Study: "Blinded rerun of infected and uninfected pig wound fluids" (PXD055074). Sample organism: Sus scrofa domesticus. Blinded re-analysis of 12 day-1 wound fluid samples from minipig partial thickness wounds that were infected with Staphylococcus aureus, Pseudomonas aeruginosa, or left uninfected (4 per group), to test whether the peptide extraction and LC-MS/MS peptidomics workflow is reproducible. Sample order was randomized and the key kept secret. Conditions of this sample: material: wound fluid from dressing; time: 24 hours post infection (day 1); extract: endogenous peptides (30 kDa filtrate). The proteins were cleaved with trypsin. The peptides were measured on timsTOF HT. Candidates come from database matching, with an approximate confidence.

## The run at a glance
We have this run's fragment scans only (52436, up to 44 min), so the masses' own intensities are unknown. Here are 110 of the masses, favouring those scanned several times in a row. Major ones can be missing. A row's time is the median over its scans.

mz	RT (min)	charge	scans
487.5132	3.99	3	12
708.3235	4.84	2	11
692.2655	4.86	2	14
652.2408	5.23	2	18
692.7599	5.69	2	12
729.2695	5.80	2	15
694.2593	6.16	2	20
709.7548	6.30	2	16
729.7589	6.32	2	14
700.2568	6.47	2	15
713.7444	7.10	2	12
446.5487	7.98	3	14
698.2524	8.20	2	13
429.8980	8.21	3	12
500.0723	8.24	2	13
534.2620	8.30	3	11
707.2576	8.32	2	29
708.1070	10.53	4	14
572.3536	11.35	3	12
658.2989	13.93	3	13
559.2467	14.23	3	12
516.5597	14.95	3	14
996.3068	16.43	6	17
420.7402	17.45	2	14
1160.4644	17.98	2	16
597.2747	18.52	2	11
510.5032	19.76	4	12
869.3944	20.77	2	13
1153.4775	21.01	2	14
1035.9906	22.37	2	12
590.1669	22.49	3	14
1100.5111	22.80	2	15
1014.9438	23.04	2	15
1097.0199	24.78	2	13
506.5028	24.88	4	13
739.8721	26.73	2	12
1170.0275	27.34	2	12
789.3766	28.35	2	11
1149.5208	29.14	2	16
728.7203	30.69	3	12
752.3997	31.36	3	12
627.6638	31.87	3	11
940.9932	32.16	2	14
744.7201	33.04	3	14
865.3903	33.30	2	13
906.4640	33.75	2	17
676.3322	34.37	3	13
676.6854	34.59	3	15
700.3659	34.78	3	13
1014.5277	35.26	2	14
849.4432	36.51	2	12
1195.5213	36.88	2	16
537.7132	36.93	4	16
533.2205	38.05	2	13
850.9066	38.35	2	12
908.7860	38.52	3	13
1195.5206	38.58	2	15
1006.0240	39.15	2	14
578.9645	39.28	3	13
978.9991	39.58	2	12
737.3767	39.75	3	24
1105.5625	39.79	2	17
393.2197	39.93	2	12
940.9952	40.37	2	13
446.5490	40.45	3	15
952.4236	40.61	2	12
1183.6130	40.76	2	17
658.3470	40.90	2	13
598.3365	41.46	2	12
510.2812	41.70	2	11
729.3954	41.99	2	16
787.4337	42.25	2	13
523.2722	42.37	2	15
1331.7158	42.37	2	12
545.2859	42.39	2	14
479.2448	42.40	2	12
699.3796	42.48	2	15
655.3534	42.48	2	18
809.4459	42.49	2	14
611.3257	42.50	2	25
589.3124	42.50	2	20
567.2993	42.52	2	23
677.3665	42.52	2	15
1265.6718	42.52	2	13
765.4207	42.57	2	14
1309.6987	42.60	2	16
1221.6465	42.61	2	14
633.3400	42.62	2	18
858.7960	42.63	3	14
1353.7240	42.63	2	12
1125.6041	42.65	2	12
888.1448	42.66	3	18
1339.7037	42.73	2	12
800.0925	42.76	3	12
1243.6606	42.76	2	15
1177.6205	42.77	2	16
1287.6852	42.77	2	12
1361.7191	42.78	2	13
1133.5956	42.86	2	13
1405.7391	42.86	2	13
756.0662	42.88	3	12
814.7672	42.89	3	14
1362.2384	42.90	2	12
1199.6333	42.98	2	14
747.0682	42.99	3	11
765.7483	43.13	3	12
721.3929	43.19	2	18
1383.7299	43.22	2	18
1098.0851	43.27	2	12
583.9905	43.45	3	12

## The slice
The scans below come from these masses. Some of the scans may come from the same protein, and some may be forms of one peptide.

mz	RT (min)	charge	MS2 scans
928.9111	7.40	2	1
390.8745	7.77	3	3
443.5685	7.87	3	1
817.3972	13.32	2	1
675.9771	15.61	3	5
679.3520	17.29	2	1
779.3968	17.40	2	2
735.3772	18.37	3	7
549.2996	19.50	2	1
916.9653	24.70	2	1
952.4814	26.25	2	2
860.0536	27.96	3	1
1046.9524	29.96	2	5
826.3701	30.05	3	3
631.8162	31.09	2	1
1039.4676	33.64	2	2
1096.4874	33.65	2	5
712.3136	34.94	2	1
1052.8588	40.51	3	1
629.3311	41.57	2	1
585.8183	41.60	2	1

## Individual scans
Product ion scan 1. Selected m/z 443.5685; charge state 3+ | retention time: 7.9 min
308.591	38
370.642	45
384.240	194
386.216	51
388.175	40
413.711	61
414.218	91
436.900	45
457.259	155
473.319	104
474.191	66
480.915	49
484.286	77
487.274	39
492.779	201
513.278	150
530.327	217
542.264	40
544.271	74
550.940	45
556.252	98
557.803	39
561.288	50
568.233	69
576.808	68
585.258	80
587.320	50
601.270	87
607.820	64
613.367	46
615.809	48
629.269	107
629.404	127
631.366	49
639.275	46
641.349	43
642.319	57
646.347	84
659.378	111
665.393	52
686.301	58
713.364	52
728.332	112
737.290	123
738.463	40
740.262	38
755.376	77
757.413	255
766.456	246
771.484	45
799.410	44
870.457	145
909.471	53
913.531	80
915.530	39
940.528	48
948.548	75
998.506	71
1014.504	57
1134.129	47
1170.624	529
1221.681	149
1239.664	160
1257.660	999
Best candidate: ASGEAFHVGKTPK, near certain
Ions assigned: {"y12": 1257.660, "y11": 1170.624, "y7": 766.456, "y5": 530.327, "y9(2+)": 492.779, "y12-18": 1239.664, "y8(2+)": 457.259, "y6": 629.404, "y8": 913.531, "y11-18(2+)": 576.808}

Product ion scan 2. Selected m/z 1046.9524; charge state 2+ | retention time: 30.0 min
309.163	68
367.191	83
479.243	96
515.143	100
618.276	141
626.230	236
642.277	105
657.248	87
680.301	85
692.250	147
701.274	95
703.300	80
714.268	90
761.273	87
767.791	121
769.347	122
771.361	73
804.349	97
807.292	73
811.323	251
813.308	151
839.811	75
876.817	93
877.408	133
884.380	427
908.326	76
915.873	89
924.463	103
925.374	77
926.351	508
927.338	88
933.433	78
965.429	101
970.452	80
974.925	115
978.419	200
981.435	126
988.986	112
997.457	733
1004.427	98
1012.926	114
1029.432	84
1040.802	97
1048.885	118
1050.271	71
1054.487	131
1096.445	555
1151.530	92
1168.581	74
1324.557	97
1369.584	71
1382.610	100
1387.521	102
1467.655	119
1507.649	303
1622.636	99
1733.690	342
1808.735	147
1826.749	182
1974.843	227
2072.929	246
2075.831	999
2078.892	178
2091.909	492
Best candidate: NLPSDNQDLGLDGQEDDFT, very likely
Ions assigned: {"b9": 997.457, "y10": 1096.445, "y8": 926.351, "b8": 884.380, "y7": 811.323, "y5": 626.230, "b17": 1826.749, "b17-18": 1808.735, "b10": 1054.487, "b7": 769.347, "b14": 1467.655, "y12": 1324.557, "int. PSDNQD": 657.248, "y8-18": 908.326}

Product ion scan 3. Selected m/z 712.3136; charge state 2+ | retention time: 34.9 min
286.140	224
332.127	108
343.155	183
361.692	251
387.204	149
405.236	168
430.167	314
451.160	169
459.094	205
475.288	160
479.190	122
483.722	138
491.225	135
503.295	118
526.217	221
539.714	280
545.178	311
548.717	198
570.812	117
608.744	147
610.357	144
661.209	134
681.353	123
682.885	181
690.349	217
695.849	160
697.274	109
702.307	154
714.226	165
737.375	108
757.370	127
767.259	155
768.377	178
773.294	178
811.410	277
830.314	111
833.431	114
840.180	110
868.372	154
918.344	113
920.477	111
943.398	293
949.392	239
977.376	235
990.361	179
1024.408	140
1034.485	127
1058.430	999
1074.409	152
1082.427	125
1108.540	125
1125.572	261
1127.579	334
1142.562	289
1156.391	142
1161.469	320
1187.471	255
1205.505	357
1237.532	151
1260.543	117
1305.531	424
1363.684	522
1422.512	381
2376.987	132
Best candidate: DLGLDGQEDDFTV, toss-up
Ions assigned: {"b10": 1058.430, "b11": 1205.505, "b9": 943.398, "b11-18": 1187.471, "b3": 286.140}

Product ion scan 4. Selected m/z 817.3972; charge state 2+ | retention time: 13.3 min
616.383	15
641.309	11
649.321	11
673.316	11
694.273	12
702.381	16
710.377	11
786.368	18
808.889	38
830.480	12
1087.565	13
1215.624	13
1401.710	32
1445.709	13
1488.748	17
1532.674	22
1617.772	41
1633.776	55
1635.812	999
Best candidate: TSETQEQDVEIVQK, toss-up
Ions assigned: {"prec-17(2+)": 808.889, "y12": 1445.709, "y10": 1215.624, "y9": 1087.565}

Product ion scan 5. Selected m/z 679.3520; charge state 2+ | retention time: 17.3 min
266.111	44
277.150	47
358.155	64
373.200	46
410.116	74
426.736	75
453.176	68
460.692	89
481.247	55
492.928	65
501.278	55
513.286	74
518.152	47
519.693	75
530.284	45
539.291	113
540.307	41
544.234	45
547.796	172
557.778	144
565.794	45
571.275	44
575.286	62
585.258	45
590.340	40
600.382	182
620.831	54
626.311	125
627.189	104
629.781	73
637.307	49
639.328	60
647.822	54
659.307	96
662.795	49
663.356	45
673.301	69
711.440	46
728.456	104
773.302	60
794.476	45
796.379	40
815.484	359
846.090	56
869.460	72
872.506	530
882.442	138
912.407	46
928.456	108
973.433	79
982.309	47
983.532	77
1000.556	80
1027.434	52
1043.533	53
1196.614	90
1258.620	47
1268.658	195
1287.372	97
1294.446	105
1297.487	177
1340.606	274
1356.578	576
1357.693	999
Best candidate: VEEQGSQLRLQA, near certain
Ions assigned: {"y8": 872.506, "y7": 815.484, "b11": 1268.658, "y5": 600.382, "b11-17(2+)": 626.311, "y9": 1000.556, "y9-17": 983.532, "b3": 358.155, "y11": 1258.620}

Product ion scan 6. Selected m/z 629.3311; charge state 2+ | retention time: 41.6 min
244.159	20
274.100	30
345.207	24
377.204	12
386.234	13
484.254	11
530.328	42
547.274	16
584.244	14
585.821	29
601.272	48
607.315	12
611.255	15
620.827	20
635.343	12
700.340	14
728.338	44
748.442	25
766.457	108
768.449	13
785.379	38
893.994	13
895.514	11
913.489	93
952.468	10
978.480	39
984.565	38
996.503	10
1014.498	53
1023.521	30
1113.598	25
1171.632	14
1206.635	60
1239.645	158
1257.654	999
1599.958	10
Best candidate: SGEAFHVGKTPK, near certain
Ions assigned: {"prec": 1257.654, "y7": 766.457, "b10": 1014.498, "b7": 728.338, "y5": 530.328, "y9": 984.565, "b3": 274.100, "y11(2+)": 585.821, "y10": 1113.598, "y7-18": 748.442, "y3": 345.207, "prec-17(2+)": 620.827, "b11-18(2+)": 547.274, "b6-18": 611.255, "a7": 700.340, "y8-18": 895.514, "b10-18": 996.503}

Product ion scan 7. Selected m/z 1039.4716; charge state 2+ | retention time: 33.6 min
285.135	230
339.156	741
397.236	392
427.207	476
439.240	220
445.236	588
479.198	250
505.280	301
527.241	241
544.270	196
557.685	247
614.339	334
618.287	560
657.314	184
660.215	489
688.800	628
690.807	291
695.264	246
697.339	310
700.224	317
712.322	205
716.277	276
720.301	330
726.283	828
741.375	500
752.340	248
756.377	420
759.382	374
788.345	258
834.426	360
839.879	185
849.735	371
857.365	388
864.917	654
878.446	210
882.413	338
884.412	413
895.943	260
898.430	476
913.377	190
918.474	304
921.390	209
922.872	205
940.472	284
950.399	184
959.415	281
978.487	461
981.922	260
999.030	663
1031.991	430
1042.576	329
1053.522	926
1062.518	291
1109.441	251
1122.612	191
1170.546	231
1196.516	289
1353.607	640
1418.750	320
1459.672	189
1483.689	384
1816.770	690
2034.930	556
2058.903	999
Best candidate: LPSDNQDLGLDGQEDDFTV, toss-up
Ions assigned: {"b10": 1053.522, "b13": 1353.607, "b5": 527.241}

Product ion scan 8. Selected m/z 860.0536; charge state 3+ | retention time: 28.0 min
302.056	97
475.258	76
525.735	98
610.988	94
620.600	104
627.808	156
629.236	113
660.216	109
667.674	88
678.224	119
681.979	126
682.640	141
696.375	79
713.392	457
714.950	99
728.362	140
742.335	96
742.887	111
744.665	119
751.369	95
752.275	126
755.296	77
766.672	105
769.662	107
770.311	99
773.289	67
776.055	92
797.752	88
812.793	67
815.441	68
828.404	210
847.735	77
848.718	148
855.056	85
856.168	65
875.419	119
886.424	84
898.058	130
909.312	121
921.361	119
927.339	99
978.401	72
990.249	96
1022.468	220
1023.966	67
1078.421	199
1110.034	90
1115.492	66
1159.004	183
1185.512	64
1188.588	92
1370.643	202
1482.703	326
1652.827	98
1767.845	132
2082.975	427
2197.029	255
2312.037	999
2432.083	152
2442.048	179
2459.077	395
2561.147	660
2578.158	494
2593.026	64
Best candidate: SLERNLPSDNQDLGLDGQEDDFT, very likely
Ions assigned: {"b21": 2312.037, "prec": 2578.158, "b6": 713.392, "b22": 2459.077, "b13": 1482.703, "b20": 2197.029, "y10-18": 1078.421, "b22-17": 2442.048, "b11(2+)": 627.808, "b16": 1767.845, "y8-17": 909.312, "b16-18(2+)": 875.419, "b15": 1652.827, "b6-17": 696.375}

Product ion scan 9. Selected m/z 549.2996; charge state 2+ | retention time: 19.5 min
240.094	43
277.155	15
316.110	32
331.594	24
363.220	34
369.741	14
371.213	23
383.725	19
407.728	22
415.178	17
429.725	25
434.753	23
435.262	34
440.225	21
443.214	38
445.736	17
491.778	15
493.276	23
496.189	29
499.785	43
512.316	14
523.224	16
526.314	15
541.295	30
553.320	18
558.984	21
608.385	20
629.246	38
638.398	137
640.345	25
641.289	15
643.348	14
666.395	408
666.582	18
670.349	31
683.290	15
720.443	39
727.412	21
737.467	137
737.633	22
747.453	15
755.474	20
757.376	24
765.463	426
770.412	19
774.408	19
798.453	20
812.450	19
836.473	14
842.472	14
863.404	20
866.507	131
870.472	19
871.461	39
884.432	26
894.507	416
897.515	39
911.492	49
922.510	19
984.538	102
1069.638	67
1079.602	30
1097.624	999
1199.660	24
Best candidate: ERLGPLVEQG, very likely
Ions assigned: {"b7": 765.463, "b8": 894.507, "b6": 666.395, "a7": 737.467, "a6": 638.398, "a8": 866.507, "y3-17": 316.110, "y8": 812.450, "y4-17": 415.178, "b7-18": 747.453, "b5(2+)": 277.155}

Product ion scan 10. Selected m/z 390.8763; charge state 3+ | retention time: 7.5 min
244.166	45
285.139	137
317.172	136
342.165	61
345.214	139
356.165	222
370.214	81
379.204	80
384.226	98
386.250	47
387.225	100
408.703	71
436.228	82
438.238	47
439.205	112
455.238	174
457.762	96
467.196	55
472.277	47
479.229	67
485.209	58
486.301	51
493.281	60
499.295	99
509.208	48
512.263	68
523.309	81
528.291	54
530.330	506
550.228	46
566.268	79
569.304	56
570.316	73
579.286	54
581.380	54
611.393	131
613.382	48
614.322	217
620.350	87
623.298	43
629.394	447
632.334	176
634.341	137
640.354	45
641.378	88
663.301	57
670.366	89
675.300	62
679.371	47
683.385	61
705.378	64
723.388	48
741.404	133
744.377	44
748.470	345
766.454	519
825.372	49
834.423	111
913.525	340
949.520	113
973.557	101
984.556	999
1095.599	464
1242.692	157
Against scan 6, the neutral mass is about 87.04 Da lighter. The peaks in common include that scan's y3, y5, y7 and y9.
Best candidate: GEAFHVGKTPK, near certain
Ions assigned: {"y9": 984.556, "y7": 766.454, "y5": 530.330, "y10-18": 1095.599, "y6": 629.394, "y8": 913.525, "b9-18(2+)": 455.238, "y3": 345.214, "y6-18": 611.393, "int. GKTP": 384.226, "y2": 244.166, "b6-18": 623.298}

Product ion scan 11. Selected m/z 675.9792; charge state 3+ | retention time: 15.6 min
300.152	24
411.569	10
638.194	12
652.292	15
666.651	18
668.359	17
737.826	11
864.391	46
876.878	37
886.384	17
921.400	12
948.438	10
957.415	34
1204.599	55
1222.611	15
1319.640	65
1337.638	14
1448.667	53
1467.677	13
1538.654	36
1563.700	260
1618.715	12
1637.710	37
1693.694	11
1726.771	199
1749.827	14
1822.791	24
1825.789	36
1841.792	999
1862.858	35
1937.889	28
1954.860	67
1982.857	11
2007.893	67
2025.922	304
Best candidate: no confident match

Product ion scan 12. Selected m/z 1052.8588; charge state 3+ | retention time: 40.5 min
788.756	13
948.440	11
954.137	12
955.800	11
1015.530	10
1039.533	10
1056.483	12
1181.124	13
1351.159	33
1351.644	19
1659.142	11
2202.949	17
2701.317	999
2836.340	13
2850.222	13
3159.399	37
Best candidate: LDNLQQEIDFLTALYQAELSQM(+15.99)QTQIS, toss-up
Ions assigned: {"y23": 2701.317}

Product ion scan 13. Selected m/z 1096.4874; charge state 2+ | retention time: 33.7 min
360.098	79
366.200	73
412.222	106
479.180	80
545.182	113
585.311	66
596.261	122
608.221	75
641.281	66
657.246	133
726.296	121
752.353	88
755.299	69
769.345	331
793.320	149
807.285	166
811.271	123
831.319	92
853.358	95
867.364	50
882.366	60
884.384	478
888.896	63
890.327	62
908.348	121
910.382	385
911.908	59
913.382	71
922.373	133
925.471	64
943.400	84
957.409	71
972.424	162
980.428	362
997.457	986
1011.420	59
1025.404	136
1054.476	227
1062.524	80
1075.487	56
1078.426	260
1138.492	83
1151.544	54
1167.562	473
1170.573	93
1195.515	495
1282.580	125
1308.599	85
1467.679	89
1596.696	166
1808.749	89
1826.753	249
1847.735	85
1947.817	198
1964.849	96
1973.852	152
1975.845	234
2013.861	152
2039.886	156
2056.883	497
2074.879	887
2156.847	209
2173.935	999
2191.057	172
Relative to scan 2, this peptide measures about 99.07 Da heavier. The peaks in common include that scan's b7, b8, b9, b10, b14 and b17. Moved by the same mass: scan 2's y7 to 910.382 (y8 here), y8 to 1025.404 (y9 here), y10 to 1195.515 (y11 here).
Best candidate: NLPSDNQDLGLDGQEDDFTV, near certain
Ions assigned: {"b9": 997.457, "b19": 2074.879, "b19-18": 2056.883, "y11": 1195.515, "b8": 884.384, "b11": 1167.562, "y8": 910.382, "b9-17": 980.428, "b7": 769.345, "b17": 1826.753, "b10": 1054.476, "y18-17": 1947.817, "b15": 1596.696, "b18": 1973.852, "y9": 1025.404, "int. PSDNQD": 657.246, "b12": 1282.580, "y5": 596.261, "b4": 412.222, "y18": 1964.849, "y7": 853.358, "b17-18": 1808.749, "b14": 1467.679, "y12": 1308.599, "y10": 1138.492, "int. DDFT": 479.180, "y3": 366.200, "b6": 641.281, "b8-17": 867.364}

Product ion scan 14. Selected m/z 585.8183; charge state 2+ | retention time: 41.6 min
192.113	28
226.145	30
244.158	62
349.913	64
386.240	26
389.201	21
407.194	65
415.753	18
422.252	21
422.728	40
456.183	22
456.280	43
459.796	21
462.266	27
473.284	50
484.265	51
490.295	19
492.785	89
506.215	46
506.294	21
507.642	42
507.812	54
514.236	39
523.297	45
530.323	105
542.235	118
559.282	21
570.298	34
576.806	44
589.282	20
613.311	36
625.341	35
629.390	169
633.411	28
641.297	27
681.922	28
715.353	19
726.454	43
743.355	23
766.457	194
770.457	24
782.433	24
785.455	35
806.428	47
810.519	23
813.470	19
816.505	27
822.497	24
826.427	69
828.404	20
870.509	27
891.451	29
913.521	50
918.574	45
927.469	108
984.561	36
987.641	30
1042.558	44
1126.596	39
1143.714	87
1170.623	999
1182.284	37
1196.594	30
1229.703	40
Same neutral mass as scan 10, at another charge, but 34 min later. The peaks in common include scan 10's y5, y6, y7, y8 and y9.
Best candidate: GEAFHVGKTPK, near certain
Ions assigned: {"prec": 1170.623, "y7": 766.457, "y6": 629.390, "b5": 542.235, "b9": 927.469, "y5": 530.323, "y9(2+)": 492.785, "b8": 826.427, "y9-17(2+)": 484.265, "y8": 913.521, "prec-18(2+)": 576.806, "y4-17": 456.280, "a5": 514.236, "a6": 613.311, "y9": 984.561, "b6": 641.297, "int. VGKT": 386.240, "int. HVGK": 422.252}

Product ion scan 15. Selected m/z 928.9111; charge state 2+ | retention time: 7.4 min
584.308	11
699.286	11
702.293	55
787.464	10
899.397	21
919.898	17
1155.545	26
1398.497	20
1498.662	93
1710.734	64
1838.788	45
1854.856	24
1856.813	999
Best candidate: AGTEPQDEAKQPAEEEQ, very likely
Ions assigned: {"prec": 1856.813, "y13": 1498.662, "b16": 1710.734, "y6": 702.293, "b11": 1155.545, "prec-18(2+)": 919.898, "b7": 699.286}

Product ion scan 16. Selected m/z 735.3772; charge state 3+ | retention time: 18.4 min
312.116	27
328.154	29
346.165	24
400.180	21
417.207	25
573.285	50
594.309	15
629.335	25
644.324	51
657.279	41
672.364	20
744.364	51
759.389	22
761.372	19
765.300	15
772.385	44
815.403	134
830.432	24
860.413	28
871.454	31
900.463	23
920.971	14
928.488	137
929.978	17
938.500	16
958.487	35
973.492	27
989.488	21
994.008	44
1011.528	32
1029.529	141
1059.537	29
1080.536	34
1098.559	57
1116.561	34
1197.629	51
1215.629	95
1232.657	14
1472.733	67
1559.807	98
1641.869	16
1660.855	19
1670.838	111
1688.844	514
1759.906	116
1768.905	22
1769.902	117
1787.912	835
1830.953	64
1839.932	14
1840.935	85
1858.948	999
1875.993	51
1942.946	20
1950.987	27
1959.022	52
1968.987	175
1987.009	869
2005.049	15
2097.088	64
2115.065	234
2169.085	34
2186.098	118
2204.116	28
Best candidate: unknown

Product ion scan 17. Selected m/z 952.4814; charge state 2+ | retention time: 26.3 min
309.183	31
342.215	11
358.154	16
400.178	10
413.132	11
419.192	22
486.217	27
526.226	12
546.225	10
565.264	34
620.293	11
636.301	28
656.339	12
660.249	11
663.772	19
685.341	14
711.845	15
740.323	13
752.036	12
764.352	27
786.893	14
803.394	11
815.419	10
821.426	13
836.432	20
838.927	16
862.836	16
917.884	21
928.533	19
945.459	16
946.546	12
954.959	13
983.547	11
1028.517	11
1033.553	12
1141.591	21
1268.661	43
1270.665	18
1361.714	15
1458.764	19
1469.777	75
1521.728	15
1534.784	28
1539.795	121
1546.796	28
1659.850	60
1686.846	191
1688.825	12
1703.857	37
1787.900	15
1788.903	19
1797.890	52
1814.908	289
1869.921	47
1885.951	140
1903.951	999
Relative to scan 5, this peptide measures about 546.26 Da heavier. Shared peaks include scan 5's b3 and b11. Moved by the same mass: that scan's y7 to 1361.714 (y12 here), y9 to 1546.796 (y14 here).
Best candidate: VEEQGSQLRLQAEAFQA, near certain
Ions assigned: {"prec": 1903.951, "b16": 1814.908, "b15": 1686.846, "b14": 1539.795, "b16-17": 1797.890, "b11": 1268.661, "y5": 565.264, "y14": 1546.796, "y6": 636.301, "b4": 486.217, "y7": 764.352, "y4-17": 419.192, "b3": 358.154, "y12": 1361.714, "b7-18": 740.323, "y9": 1033.553}

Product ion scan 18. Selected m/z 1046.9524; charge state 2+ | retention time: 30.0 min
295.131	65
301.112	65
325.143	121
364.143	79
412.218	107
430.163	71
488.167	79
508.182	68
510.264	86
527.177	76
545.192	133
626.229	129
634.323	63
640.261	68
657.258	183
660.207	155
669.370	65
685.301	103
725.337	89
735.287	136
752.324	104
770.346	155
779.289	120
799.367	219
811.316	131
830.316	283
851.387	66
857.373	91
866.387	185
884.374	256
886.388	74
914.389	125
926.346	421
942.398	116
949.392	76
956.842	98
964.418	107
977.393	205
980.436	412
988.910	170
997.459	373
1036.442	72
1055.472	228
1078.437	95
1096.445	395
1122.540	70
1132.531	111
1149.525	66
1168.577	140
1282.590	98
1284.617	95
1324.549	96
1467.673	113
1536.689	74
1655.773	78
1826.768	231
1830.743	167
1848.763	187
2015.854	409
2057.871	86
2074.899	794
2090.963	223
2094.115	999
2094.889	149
The same precursor as scan 2 and at about the same time. Shared peaks include scan 2's b9, b14, b17, y5, y7, y8, y10 and y12.
Best candidate: NLPSDNQDLGLDGQEDDFT, very likely
Ions assigned: {"y8": 926.346, "b9-17": 980.436, "y10": 1096.445, "b9": 997.459, "b8": 884.374, "b17": 1826.768, "y7": 811.316, "y5": 626.229, "b14": 1467.673, "b4": 412.218, "b7-17": 752.324, "b12": 1282.590, "y12": 1324.549, "y10-18": 1078.437, "int. DGQ": 301.112}

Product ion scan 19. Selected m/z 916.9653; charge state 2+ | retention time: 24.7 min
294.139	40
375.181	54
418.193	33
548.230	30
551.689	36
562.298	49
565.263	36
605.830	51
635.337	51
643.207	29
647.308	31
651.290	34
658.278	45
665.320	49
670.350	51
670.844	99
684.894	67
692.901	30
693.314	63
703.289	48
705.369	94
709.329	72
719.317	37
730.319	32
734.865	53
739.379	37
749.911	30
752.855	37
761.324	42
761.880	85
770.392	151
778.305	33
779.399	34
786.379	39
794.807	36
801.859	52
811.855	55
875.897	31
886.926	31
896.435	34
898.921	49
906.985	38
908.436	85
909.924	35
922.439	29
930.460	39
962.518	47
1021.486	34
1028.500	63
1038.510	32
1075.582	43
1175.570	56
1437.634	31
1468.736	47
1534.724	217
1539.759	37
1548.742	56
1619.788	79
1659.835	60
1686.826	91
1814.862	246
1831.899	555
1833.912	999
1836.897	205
Against scan 17, this peptide measures about 71.03 Da lighter. The peaks in common include that scan's b15. Moved by the same mass: that scan's b14 to 1468.736 (b13 here), y6 to 565.263 (y5 here), y7 to 693.314 (y6 here), y9 to 962.518 (y8 here).
Best candidate: VEEQGSQLRLQAEAFQ, near certain
Ions assigned: {"b14(2+)": 770.392, "b15": 1686.826, "prec-17(2+)": 908.436, "b14-17(2+)": 761.880, "y6": 693.314, "b13(2+)": 734.865, "b12(2+)": 670.350, "b10-17(2+)": 562.298, "y8": 962.518, "b13": 1468.736, "y9": 1075.582, "y2": 294.139, "b14": 1539.759, "y5": 565.263, "y5-17": 548.230}

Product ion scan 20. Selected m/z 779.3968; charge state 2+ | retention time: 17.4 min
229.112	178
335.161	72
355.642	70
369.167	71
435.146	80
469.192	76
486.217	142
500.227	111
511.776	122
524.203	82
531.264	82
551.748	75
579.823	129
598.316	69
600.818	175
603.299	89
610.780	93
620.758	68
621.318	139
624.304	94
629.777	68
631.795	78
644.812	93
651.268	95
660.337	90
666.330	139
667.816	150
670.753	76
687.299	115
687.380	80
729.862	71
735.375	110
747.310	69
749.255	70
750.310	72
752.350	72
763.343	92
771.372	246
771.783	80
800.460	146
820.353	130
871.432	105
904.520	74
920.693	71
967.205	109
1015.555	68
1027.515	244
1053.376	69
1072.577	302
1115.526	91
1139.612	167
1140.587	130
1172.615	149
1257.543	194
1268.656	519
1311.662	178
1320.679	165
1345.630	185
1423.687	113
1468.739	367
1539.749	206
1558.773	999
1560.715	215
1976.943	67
Relative to scan 5, the neutral mass is about 200.09 Da heavier. Recurring here: that scan's b11. Moved by the same mass: scan 5's y5 to 800.460 (y7 here), y7 to 1015.555 (y9 here), y8 to 1072.577 (y10 here).
Best candidate: VEEQGSQLRLQAEA, near certain
Ions assigned: {"b11": 1268.656, "b13": 1468.739, "y10": 1072.577, "b9": 1027.515, "y12-18": 1311.662, "y11(2+)": 600.818, "y7": 800.460, "b4": 486.217, "b10": 1140.587, "y6": 687.380, "b4-17": 469.192, "y13(2+)": 729.862, "y9": 1015.555}

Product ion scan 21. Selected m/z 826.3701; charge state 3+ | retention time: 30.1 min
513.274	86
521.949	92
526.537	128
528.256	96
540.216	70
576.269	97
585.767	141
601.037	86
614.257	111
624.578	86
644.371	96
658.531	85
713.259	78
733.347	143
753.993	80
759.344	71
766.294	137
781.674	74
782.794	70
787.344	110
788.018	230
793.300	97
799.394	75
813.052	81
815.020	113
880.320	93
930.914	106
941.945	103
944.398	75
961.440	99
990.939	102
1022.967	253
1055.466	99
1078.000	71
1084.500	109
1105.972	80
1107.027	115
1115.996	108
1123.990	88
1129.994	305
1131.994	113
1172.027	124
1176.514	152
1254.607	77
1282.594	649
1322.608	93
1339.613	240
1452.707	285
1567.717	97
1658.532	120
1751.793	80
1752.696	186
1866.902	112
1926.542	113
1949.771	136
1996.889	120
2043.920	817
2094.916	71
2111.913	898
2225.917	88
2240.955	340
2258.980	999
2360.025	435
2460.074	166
Against scan 13, this peptide measures about 285.13 Da heavier. Moved by the same mass: that scan's b9 to 1282.594 (b11 here), b10 to 1339.613 (b12 here), b11 to 1452.707 (b13 here), b12 to 1567.717 (b14 here), b17 to 2111.913 (b19 here).
Best candidate: ERNLPSDNQDLGLDGQEDDFTV, likely
Ions assigned: {"b20": 2258.980, "b19": 2111.913, "b11": 1282.594, "b21": 2360.025, "b20-18": 2240.955, "b20(2+)": 1129.994, "b13": 1452.707, "b12": 1339.613, "b18": 1996.889, "b14": 1567.717, "b12-17": 1322.608, "b4": 513.274, "a11": 1254.607}

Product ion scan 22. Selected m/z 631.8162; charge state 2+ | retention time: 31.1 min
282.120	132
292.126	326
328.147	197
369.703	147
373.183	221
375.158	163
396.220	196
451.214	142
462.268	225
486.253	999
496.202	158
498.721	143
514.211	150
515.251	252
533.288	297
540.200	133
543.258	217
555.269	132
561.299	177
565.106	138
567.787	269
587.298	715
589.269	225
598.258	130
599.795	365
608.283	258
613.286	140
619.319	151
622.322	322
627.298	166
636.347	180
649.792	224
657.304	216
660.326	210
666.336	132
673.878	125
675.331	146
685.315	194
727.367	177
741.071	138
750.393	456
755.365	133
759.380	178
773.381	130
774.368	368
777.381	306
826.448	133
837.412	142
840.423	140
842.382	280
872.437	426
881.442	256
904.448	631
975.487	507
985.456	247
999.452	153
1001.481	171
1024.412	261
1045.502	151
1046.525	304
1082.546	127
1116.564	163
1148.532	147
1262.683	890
Best candidate: GFSVVADTPELQ, near certain
Ions assigned: {"y4": 486.253, "y5": 587.298, "y8": 872.437, "b3": 292.126, "b8": 777.381, "b10-18": 985.456, "b4-18": 373.183, "int. TPE": 328.147, "y6-17": 685.315, "b8-18": 759.380, "b6": 561.299, "b11": 1116.564, "y7-18": 755.365, "y7": 773.381}

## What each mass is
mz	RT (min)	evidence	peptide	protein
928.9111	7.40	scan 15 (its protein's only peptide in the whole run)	AGTEPQDEAKQPAEEEQ	Ran-specific GTPase-activating protein (A0A8D1A261) (rests on one peptide)
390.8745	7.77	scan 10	GEAFHVGKTPK	AHSG
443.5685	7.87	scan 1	ASGEAFHVGKTPK	AHSG
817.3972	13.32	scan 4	TSETQEQDVEIVQK (uncertain)	MMP1, if the peptide is right
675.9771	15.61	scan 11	not assigned	-
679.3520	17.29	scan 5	VEEQGSQLRLQA	APOE
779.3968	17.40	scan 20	VEEQGSQLRLQAEA	APOE
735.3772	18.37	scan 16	not assigned	-
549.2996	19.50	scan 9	ERLGPLVEQG	APOE
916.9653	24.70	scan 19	VEEQGSQLRLQAEAFQ	APOE
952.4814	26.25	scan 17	VEEQGSQLRLQAEAFQA	APOE
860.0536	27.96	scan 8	SLERNLPSDNQDLGLDGQEDDFT	SRGN
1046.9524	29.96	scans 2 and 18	NLPSDNQDLGLDGQEDDFT	SRGN
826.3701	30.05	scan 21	ERNLPSDNQDLGLDGQEDDFTV (uncertain)	SRGN, if the peptide is right
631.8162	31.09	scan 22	GFSVVADTPELQ	LASP1
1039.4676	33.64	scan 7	LPSDNQDLGLDGQEDDFTV (uncertain)	SRGN, if the peptide is right
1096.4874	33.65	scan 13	NLPSDNQDLGLDGQEDDFTV	SRGN
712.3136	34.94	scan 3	DLGLDGQEDDFTV (only a guess)	SRGN, if the peptide is right
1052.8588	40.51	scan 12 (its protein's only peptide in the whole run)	LDNLQQEIDFLTALYQAELSQM(+15.99)QTQIS (uncertain)	KRT1 of Homo sapiens (or a close relative), a contaminant, if the peptide is right (rests on one peptide)
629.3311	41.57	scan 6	SGEAFHVGKTPK	AHSG
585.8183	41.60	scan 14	GEAFHVGKTPK	AHSG

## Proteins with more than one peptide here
- Scans 1, 6, 10 and 14: 3 peptides of Alpha-2-HS-glycoprotein (AHSG, P29700). These scans cover residues 322-334 of its 362 residues.
- Scans 2, 8, 13 and 18: 3 peptides of Serglycin (SRGN, A0A0B8RT48). These scans cover residues 128-151 of its 151 residues. Scans 3, 7 and 21 may belong here too.
- Scans 5, 9, 17, 19 and 20: 5 peptides of Apolipoprotein E (APOE, P18650). These scans cover residues 196-205 and 260-276 of its 317 residues.